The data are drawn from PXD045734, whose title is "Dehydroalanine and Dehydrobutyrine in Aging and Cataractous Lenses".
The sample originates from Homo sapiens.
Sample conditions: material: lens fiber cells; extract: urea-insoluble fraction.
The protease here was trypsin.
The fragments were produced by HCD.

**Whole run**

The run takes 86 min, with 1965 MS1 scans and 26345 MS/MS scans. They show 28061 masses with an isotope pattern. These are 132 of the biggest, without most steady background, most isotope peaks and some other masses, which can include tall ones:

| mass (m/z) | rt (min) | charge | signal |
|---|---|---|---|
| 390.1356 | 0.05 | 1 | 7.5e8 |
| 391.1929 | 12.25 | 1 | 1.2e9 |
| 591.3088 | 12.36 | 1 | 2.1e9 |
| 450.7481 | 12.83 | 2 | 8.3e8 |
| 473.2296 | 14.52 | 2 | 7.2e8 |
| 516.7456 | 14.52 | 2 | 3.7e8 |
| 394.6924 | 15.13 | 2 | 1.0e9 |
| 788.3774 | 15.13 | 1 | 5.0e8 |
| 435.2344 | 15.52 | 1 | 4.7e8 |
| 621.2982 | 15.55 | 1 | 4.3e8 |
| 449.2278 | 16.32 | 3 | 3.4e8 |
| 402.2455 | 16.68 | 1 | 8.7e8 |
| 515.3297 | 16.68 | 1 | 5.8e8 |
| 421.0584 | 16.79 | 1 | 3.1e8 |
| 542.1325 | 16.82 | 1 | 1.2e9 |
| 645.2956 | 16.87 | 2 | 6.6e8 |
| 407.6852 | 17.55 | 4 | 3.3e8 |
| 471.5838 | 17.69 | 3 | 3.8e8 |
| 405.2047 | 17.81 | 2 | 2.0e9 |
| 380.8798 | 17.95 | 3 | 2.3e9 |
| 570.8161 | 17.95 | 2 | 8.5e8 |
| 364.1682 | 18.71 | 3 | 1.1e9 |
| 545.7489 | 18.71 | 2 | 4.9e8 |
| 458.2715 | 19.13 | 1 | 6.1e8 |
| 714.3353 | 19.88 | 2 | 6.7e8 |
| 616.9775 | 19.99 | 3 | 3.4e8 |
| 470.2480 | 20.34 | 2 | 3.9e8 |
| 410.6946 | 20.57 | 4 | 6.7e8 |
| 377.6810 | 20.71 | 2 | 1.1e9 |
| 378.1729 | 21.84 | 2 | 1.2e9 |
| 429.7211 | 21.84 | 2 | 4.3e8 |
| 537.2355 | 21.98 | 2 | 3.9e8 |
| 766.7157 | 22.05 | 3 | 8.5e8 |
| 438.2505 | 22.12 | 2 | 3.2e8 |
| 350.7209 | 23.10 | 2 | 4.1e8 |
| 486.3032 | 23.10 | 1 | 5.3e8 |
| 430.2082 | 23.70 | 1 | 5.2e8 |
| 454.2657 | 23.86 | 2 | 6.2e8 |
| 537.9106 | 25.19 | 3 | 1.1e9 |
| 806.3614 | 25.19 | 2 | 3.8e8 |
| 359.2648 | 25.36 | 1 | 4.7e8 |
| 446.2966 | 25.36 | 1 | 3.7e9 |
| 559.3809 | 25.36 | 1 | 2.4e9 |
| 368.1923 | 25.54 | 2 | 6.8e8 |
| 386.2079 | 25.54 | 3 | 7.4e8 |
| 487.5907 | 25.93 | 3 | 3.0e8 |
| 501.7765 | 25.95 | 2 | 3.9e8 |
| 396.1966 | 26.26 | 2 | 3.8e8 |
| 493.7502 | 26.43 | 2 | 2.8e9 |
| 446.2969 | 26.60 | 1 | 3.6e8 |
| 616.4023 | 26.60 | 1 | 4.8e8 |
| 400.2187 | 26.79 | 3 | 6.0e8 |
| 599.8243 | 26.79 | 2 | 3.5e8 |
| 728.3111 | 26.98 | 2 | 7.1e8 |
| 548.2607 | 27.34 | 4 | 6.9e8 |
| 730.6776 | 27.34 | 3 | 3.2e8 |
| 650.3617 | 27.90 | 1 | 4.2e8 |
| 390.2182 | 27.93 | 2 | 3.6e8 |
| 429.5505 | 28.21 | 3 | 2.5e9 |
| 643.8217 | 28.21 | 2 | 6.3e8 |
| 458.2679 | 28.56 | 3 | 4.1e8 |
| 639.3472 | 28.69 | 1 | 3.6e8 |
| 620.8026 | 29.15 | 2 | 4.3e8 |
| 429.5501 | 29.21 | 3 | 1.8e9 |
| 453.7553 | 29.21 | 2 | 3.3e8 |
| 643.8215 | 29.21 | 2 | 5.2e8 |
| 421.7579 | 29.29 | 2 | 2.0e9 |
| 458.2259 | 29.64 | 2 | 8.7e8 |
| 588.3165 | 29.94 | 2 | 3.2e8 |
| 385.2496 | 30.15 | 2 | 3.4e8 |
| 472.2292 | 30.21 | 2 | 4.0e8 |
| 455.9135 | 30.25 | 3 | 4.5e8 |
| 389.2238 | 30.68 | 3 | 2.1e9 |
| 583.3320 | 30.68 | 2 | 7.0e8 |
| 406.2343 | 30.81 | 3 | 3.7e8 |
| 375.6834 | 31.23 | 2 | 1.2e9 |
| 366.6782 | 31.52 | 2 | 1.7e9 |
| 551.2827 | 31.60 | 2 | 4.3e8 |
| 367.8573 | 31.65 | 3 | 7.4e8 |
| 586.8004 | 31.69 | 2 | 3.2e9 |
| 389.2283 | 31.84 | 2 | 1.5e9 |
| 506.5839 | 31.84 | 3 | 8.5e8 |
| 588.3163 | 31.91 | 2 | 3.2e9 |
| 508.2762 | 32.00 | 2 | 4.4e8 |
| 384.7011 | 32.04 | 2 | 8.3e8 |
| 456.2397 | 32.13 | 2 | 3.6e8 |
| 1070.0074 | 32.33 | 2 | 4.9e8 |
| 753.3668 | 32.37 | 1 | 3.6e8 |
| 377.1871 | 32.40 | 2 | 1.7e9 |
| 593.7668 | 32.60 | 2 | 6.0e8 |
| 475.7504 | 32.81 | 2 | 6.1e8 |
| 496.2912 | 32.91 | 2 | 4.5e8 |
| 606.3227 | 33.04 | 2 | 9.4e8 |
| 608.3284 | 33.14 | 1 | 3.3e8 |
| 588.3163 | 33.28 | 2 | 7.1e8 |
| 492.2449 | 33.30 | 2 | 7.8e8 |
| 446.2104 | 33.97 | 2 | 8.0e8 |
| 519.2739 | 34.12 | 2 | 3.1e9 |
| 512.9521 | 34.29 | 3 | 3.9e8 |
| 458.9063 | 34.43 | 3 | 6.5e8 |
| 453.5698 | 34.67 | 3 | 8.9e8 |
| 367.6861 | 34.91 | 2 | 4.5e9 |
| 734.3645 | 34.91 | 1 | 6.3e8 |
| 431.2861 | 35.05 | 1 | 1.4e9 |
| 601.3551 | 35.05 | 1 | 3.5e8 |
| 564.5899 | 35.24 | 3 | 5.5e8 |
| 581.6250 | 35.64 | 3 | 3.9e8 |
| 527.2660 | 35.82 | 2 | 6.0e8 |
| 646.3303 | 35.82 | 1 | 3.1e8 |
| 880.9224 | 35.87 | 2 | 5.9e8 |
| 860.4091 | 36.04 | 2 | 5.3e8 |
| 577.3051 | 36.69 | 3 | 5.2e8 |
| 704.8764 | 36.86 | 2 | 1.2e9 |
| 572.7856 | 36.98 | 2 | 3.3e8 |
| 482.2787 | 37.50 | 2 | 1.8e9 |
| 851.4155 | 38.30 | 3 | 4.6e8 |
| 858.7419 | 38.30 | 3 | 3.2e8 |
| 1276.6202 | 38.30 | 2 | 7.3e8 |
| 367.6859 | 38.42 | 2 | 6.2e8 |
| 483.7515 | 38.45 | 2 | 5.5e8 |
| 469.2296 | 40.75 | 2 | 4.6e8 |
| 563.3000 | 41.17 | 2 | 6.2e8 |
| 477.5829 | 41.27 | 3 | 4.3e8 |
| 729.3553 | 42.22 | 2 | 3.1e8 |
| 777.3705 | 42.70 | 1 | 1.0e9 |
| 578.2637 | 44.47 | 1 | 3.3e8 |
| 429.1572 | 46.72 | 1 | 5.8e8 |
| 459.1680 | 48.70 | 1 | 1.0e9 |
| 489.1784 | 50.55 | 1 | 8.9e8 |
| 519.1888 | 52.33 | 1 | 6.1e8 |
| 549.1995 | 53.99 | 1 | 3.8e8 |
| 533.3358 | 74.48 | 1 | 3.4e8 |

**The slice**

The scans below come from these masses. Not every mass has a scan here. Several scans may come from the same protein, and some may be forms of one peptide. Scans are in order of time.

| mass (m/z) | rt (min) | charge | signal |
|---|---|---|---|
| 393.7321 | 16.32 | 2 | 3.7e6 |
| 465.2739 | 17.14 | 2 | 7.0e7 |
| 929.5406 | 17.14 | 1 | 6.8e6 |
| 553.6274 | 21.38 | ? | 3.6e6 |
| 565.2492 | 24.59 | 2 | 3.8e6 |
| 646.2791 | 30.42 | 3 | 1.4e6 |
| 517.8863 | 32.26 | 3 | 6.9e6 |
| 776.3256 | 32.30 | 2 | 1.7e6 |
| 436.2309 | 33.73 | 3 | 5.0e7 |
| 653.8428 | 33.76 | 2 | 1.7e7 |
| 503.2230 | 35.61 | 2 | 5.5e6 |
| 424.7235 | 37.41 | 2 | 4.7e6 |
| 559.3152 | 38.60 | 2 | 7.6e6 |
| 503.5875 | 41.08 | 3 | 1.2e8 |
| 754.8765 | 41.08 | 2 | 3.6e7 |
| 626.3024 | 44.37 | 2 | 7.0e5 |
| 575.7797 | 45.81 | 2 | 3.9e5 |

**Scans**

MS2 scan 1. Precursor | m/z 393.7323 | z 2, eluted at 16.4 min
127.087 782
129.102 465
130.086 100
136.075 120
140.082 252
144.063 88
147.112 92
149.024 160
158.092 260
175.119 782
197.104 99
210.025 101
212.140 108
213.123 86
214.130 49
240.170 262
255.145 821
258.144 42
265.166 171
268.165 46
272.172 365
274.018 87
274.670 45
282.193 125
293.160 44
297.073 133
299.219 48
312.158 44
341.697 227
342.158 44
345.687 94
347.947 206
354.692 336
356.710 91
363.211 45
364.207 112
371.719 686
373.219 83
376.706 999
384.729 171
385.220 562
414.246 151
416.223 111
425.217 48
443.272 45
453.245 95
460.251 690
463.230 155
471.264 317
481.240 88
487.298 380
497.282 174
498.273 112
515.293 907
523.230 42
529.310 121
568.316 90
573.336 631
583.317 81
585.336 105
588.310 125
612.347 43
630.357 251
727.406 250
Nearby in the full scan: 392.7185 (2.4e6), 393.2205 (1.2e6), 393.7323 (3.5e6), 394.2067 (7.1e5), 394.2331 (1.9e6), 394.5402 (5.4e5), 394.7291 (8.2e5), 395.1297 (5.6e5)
Fragment ions: y1 +R 175.12, y2 +P 272.17, y5 +VSA 529.31, y6 +T 630.36, b5 515.29, b6 +P 612.35, y1-NH3 158.09, y2-NH3 255.15, b5-H2O 497.28, a5 487.30, precursor-H2O++ 384.73, precursor-NH3++ 385.22, int(VSA) 258.14
Potential peptides:
#1 RTVSAPR - 0.50
#2 RGSTLPR - 0.10

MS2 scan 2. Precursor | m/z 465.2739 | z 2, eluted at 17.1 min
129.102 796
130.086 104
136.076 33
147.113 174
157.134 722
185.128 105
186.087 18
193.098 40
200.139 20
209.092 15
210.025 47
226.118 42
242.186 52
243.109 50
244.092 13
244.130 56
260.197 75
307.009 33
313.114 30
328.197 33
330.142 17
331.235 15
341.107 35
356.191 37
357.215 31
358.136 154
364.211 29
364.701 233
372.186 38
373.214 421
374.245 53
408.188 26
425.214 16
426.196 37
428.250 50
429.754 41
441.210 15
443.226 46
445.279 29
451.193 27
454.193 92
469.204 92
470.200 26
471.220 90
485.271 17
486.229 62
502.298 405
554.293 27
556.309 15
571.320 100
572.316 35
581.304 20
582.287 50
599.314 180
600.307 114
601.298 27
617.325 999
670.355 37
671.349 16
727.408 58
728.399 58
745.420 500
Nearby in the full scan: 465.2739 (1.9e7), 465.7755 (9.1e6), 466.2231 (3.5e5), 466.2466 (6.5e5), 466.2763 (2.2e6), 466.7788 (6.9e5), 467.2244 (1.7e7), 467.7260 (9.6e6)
Fragment ions: y1 +K 147.11, y2 +I 260.20, y4 +AN 445.28, y5 +G 502.30, y6 +D 617.33, y7 +K 745.42, y7++ 373.21, y8++ +I 429.75, b2 +AI 185.13, b4 +KD 428.25, b5 +G 485.27, b6 +A 556.31, b7 +N 670.36, y1-H2O 129.10, y1-NH3 130.09, y2-H2O 242.19, y3-NH3 357.22, y6-H2O 599.31, y7-H2O 727.41, y7-NH3 728.40, y7-H2O++ 364.21, y7-NH3++ 364.70, a2 157.13, int(AN) 186.09, int(GAN) 243.11, int(DGA) 244.09, int(KD) 244.13, int(GANI) 356.19, int(DGAN) 358.14, int(KDGA) 372.19
Potential peptides:
#1 AIKDGANIK - 0.99
Source protein: Lactase-like protein (LCTL, Q6UWM7)

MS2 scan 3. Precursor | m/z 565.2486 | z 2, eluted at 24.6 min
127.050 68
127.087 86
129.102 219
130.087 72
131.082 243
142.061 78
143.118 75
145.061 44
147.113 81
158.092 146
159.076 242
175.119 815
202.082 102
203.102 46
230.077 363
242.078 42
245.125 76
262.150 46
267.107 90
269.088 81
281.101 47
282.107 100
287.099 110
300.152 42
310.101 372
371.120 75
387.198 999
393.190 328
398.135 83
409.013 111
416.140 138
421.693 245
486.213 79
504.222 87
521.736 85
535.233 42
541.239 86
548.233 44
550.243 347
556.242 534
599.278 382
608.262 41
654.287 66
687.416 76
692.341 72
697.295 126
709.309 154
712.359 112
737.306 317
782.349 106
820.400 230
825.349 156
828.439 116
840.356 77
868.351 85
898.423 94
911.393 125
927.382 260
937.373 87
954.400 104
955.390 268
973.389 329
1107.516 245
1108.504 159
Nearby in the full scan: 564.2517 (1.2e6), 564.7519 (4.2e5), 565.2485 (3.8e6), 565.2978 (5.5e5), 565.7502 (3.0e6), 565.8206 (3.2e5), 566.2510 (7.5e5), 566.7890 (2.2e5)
Fragment ions: y1 +R 175.12, y2 +S 262.15, y3 +M 393.19, y6 +GLE 692.34, y7 +Q 820.40, y8++ +E(na) 486.21, y9++ +A 521.74, b2 +SA 159.08, b3 +E(na) 310.10, b6 +QGL 608.26, b7 +E 737.31, b8 +M 868.35, b9 +S 955.39, y1-NH3 158.09, y2-NH3 245.13, y4-H2O 504.22, y8-NH3 954.40, b9-H2O 937.37, a2 131.08, a3 282.11, a7 709.31, a8 840.36, a9 927.38, precursor-H2O++ 556.24
Potential peptides:
#1 SAEQGLEMSR with a sodium ion in place of a proton (+21.982 Da) (unlocalised) - 0.90
Source protein: Lactase-like protein (LCTL, Q6UWM7)

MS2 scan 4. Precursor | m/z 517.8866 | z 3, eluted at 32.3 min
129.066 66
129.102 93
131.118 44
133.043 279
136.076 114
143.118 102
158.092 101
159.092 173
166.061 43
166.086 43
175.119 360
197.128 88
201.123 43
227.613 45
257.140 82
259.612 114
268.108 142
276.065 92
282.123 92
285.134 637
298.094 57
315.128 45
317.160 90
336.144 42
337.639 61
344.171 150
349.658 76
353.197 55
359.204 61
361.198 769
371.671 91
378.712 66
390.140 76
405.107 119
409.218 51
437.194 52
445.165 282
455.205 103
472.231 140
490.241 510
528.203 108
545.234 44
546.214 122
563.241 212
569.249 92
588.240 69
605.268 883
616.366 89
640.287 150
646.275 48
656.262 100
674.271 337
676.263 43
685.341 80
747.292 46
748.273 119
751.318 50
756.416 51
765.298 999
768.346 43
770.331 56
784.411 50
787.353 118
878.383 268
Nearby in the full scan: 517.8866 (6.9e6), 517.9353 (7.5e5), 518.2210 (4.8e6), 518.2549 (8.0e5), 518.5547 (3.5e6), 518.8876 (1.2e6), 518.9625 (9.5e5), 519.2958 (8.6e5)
Fragment ions: y1 +R 175.12, y2 +W 361.20, y3 +E 490.24, y4 +D 605.27, y5 +C(cam) 765.30, y6 +L 878.38, b2 +FH 285.13, b3 +C(cam) 445.17, b4 +T 546.21, b5 +Q 674.27, b5++ 337.64, b6 +L 787.35, y1-NH3 158.09, y2-NH3 344.17, y3-H2O 472.23, y4-NH3 588.24, y5-H2O 747.29, y5-NH3 748.27, b4-H2O 528.20, b5-H2O 656.26, b6-NH3 770.33, a2 257.14, a5 646.28, int(C(cam)D) 276.07, int(C(cam)DE) 405.11, imm. C(cam) 133.04, imm. W 159.09
Potential peptides:
#1 FHC(cam)TQLC(cam)DEWR - 0.99
Source protein: Lactase-like protein (LCTL, Q6UWM7)

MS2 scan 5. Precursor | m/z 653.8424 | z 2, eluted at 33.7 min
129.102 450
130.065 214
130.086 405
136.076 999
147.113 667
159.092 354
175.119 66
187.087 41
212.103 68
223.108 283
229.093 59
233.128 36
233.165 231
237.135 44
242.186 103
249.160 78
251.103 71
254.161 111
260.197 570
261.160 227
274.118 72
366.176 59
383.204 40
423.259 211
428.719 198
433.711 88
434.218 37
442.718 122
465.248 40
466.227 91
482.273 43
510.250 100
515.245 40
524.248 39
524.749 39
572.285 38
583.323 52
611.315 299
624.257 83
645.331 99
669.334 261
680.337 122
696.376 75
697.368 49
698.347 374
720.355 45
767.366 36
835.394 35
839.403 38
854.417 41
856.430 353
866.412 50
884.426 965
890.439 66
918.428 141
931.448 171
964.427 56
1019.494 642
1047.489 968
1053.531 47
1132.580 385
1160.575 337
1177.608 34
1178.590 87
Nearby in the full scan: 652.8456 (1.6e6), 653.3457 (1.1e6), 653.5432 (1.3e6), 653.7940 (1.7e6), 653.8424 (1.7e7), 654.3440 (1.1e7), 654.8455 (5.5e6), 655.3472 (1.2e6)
Fragment ions: y1 +K 147.11, y2 +L 260.20, y3 +Y 423.26, y5 +SW 696.38, y8 +EVE 1053.53, b2 +PR 254.16, b3 +E 383.20, b4 +V 482.27, b5 +E 611.32, b6 +S 698.35, b7 +W 884.43, b7++ 442.72, b8 +Y 1047.49, b8++ 524.25, b9 +L 1160.58, y1-H2O 129.10, y1-NH3 130.09, y2-H2O 242.19, b2-NH3 237.14, b3-NH3 366.18, b4-NH3 465.25, b6-H2O 680.34, b7-H2O 866.41, b7-H2O++ 433.71, b8-H2O++ 515.25, a5 583.32, a7 856.43, a8 1019.49, a9 1132.58, precursor-NH3++ 645.33, int(SW) 274.12, imm. Y 136.08, imm. W 159.09, b8++ isotope 524.75
Potential peptides:
#1 PREVESWYLK - 0.99
Source protein: Lactase-like protein (LCTL, Q6UWM7)

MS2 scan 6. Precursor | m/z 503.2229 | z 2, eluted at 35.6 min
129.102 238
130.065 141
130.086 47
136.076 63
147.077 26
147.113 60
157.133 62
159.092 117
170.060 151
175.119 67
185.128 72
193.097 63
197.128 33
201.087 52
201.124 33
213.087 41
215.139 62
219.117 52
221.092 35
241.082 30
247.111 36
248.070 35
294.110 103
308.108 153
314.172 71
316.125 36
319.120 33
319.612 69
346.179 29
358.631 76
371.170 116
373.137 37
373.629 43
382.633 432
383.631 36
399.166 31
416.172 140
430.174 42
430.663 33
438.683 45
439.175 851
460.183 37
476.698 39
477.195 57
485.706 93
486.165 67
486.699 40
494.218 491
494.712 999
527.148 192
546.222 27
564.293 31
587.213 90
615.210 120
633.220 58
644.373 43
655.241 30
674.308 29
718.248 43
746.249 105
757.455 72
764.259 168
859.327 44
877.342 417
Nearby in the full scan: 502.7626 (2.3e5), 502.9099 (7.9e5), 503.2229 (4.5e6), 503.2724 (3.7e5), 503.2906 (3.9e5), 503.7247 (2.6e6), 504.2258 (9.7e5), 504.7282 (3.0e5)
Fragment ions: y1 +K 147.11, b2 +GY 221.09, b5 +INE(ca) 615.21, b6 +M 746.25, b7 +L 859.33, y1-H2O 129.10, y1-NH3 130.09, y5-NH3 655.24, a2 193.10, a5 587.21, precursor-H2O++ 494.22, precursor-NH3++ 494.71, imm. Y 136.08
Potential peptides:
#1 GYINEMLK plus a calcium ion in place of two protons (+37.947 Da), site not determined - 0.25
Source protein: Lactase-like protein (LCTL, Q6UWM7), if the peptide is right

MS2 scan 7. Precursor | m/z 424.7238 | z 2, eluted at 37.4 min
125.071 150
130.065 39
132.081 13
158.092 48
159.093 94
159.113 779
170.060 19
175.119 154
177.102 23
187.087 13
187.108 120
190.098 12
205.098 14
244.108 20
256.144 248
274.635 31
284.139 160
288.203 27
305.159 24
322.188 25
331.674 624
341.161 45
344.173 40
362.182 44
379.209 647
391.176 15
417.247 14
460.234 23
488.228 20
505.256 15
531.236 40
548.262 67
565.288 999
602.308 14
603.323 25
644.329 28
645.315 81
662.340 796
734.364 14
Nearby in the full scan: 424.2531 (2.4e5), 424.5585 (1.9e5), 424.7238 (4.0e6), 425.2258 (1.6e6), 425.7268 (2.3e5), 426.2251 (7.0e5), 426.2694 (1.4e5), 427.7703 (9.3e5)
Fragment ions: y1 +R 175.12, y2 +F 322.19, y3 +G 379.21, y4 +W 565.29, y5 +P 662.34, y5++ 331.67, b2 +SV 187.11, y1-NH3 158.09, y2-NH3 305.16, y3-NH3 362.18, y4-NH3 548.26, y4-NH3++ 274.64, y5-NH3 645.32, a2 159.11, int(GF-CO) 177.10, int(GF) 205.10, int(WG) 244.11, int(PW-CO) 256.14, int(PW) 284.14, int(PWG) 341.16, int(WGF) 391.18, int(PWGF) 488.23, imm. W 159.09
Potential peptides:
#1 SVPWGFR - 0.99
Source protein: Lactase-like protein (LCTL, Q6UWM7)

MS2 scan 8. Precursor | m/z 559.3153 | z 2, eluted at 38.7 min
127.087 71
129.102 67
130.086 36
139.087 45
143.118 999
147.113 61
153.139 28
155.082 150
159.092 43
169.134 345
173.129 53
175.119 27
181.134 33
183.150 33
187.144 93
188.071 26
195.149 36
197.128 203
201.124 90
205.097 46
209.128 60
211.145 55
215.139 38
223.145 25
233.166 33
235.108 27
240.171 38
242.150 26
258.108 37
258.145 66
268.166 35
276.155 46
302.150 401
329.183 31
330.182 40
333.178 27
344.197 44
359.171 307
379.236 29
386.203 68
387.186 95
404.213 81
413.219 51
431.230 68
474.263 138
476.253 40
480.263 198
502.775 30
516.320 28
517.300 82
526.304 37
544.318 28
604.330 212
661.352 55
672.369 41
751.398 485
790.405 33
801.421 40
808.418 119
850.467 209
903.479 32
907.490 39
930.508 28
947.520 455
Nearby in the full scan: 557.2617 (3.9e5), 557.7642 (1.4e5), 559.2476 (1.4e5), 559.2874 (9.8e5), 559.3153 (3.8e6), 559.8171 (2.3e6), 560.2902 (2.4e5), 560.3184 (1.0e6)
Fragment ions: y1 +K 147.11, y2 +E 276.16, y3 +Q 404.21, y4 +L 517.30, y5 +S 604.33, y6 +F 751.40, y7 +V 850.47, y8 +P 947.52, y8++ 474.26, b2 +(cam)-LP 268.17, y1-H2O 129.10, y1-NH3 130.09, y2-H2O 258.15, y3-H2O 386.20, y3-NH3 387.19, a1 143.12, a2 240.17, int(PV-CO) 169.13, int(SL-CO) 173.13, int(PV) 197.13, int(SL) 201.12, int(FS) 235.11, int(LQ) 242.15, int(QE) 258.11, int(SLQ) 329.18, int(PVF) 344.20, int(PVFS) 431.23, int(FSLQ) 476.25, int(PVFSLQ) 672.37
Potential peptides:
#1 (cam)-LPVFSLQEK - 0.90
Source protein: Lactase-like protein (LCTL, Q6UWM7)

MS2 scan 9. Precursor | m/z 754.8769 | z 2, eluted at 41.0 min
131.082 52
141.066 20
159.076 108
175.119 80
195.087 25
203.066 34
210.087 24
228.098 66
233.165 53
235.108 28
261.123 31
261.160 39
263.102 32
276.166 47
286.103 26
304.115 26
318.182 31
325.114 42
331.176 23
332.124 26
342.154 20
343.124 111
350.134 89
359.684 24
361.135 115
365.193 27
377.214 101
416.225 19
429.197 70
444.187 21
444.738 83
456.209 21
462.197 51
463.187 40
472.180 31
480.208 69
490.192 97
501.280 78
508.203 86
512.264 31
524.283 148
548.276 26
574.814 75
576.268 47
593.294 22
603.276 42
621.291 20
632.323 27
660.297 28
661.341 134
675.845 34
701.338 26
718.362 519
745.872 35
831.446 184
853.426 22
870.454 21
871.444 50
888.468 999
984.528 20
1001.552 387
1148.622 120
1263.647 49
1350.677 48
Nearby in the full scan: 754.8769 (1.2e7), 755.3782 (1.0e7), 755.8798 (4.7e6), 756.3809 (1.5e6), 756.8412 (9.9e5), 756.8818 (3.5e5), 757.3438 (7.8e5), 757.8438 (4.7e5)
Fragment ions: y1 +R 175.12, y2 +T 276.17, y3 +T 377.21, y4 +F 524.28, y5 +H 661.34, y6 +G 718.36, y7 +L 831.45, y7++ 416.23, y8 +G 888.47, y8++ 444.74, y9 +L 1001.55, y9++ 501.28, y10 +F 1148.62, y10++ 574.81, y11 +D 1263.65, y11++ 632.32, y12 +S 1350.68, y12++ 675.85, b2 +GT 159.08, b4 +SD 361.14, b5 +F 508.20, b6 +L 621.29, y6-NH3 701.34, y8-H2O 870.45, y8-NH3 871.44, y9-NH3 984.53, b2-H2O 141.07, b3-H2O 228.10, b4-H2O 343.12, b5-H2O 490.19, b6-H2O 603.28, b7-H2O 660.30, a2 131.08, a5 480.21, a6 593.29, precursor-H2O++ 745.87, int(GH) 195.09, int(SD) 203.07, int(FL-CO) 233.17, int(DF-CO) 235.11, int(FL) 261.16, int(DF) 263.10, int(TSD-H2O) 286.10, int(TSD) 304.12, int(FLG) 318.18, int(SDF-H2O) 332.12, int(GHF) 342.15, int(SDF) 350.13, int(GLGH) 365.19
Potential peptides:
#1 GTSDFLGLGHFTTR - 0.99
Source protein: Lactase-like protein (LCTL, Q6UWM7)

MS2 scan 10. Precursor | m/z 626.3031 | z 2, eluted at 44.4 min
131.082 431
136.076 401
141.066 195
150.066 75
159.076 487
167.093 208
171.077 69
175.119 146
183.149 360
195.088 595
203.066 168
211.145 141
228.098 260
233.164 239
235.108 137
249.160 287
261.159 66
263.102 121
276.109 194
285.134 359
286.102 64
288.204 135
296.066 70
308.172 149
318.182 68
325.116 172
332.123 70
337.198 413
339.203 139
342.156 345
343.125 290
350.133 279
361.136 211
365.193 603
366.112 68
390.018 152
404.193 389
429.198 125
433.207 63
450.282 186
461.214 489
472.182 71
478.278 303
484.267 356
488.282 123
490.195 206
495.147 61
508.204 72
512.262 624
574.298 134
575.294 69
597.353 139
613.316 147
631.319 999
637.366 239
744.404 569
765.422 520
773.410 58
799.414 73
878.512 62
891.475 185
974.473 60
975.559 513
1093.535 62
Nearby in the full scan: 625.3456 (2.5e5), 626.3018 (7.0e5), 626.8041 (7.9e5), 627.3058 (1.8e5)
Relative to scan 9, the neutral mass is about 257.15 Da lighter. Recurring here: scan 9's b2, b4 and b5. Moved by the same mass: scan 9's y5 to 404.19 (y3 here), y6 to 461.21 (y4 here), y7 to 574.30 (y5 here), y8 to 631.32 (y6 here), y9 to 744.40 (y7 here).
Fragment ions: y3 +HFT 404.19, y4 +G 461.21, y5 +L 574.30, y6 +G 631.32, y7 +L 744.40, y8 +F 891.48, y10 +SD 1093.54, b2 +GT 159.08, b4 +SD 361.14, b5 +F 508.20, b2-H2O 141.07, b3-H2O 228.10, b4-H2O 343.13, b5-H2O 490.20, a2 131.08, int(LGH) 308.17, int(FLG) 318.18, int(SDF-H2O) 332.12, int(GHF) 342.16, int(SDF) 350.13, int(GLGH) 365.19, int(DFLG) 433.21
Potential peptides:
#1 GTSDFLGLGHFT - 0.99
Source protein: Lactase-like protein (LCTL, Q6UWM7)

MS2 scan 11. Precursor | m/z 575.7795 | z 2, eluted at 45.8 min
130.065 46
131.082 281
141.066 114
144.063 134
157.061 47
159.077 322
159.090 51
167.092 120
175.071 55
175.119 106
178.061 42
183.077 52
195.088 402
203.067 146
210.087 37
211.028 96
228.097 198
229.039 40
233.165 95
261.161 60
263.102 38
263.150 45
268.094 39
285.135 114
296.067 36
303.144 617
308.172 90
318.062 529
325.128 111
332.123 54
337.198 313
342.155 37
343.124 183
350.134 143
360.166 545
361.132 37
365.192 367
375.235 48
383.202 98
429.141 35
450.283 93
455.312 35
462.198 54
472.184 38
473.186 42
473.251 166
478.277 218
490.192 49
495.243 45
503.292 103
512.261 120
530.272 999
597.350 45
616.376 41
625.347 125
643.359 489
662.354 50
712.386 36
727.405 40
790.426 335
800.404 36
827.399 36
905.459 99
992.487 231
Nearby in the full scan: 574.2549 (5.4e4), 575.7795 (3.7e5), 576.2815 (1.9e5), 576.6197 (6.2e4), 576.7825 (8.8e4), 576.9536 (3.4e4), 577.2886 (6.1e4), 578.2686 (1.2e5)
Compared with scan 10, the neutral mass is about 101.05 Da lighter. Recurring here: that scan's b2 and b4. Moved by the same mass: that scan's y3 to 303.14 (y2 here), y4 to 360.17 (y3 here), y5 to 473.25 (y4 here), y6 to 530.27 (y5 here), y7 to 643.36 (y6 here).
Fragment ions: y2 +HF 303.14, y3 +G 360.17, y4 +L 473.25, y5 +G 530.27, y6 +L 643.36, y7 +F 790.43, y8 +D 905.46, y9 +S 992.49, b2 +GT 159.08, b4 +SD 361.13, y2-H2O 285.14, y3-H2O 342.16, b2-H2O 141.07, b3-H2O 228.10, b4-H2O 343.12, b5-H2O 490.19, a2 131.08, int(GH-CO) 167.09, int(SD-CO) 175.07, int(GH) 195.09, int(SD) 203.07, int(FL-CO) 233.17, int(FL) 261.16, int(DF) 263.10, int(LGH) 308.17, int(SDF-H2O) 332.12, int(SDF) 350.13, int(GLGH) 365.19
Potential peptides:
#1 GTSDFLGLGHF - 0.99
Source protein: Lactase-like protein (LCTL, Q6UWM7)

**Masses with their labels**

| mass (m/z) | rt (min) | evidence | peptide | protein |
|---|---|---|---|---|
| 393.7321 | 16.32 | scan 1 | RTVSAPR (uncertain) | - |
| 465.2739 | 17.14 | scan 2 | AIKDGANIK | LCTL |
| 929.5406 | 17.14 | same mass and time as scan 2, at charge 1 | AIKDGANIK | LCTL |
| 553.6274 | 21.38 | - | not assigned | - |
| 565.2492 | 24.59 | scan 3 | SAEQGLEMSR + a sodium ion in place of a proton (+21.982 Da) (site open) | LCTL |
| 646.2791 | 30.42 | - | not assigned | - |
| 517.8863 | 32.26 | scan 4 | FHC(cam)TQLC(cam)DEWR | LCTL |
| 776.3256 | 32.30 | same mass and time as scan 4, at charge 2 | FHC(cam)TQLC(cam)DEWR | LCTL |
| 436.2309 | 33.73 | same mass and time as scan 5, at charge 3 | PREVESWYLK | LCTL |
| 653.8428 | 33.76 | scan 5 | PREVESWYLK | LCTL |
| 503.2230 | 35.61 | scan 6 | GYINEMLK with a calcium ion in place of two protons (+37.947 Da); the site is not settled (only a guess) | LCTL, if the peptide is right |
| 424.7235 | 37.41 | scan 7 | SVPWGFR | LCTL |
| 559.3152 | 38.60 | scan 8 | (cam)-LPVFSLQEK | LCTL |
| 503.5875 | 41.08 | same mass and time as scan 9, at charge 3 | GTSDFLGLGHFTTR | LCTL |
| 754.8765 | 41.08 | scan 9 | GTSDFLGLGHFTTR | LCTL |
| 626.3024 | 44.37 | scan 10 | GTSDFLGLGHFT | LCTL |
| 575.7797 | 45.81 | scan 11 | GTSDFLGLGHF | LCTL |

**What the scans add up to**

- Scans 2, 3, 4, 5, 7, 8, 9, 10 and 11: 9 peptides of Lactase-like protein (LCTL, Q6UWM7). These scans cover residues 311-329, 334-347, 386-392, 418-428, 442-450 and 506-515 of its 567 residues. Scan 6 may belong here too.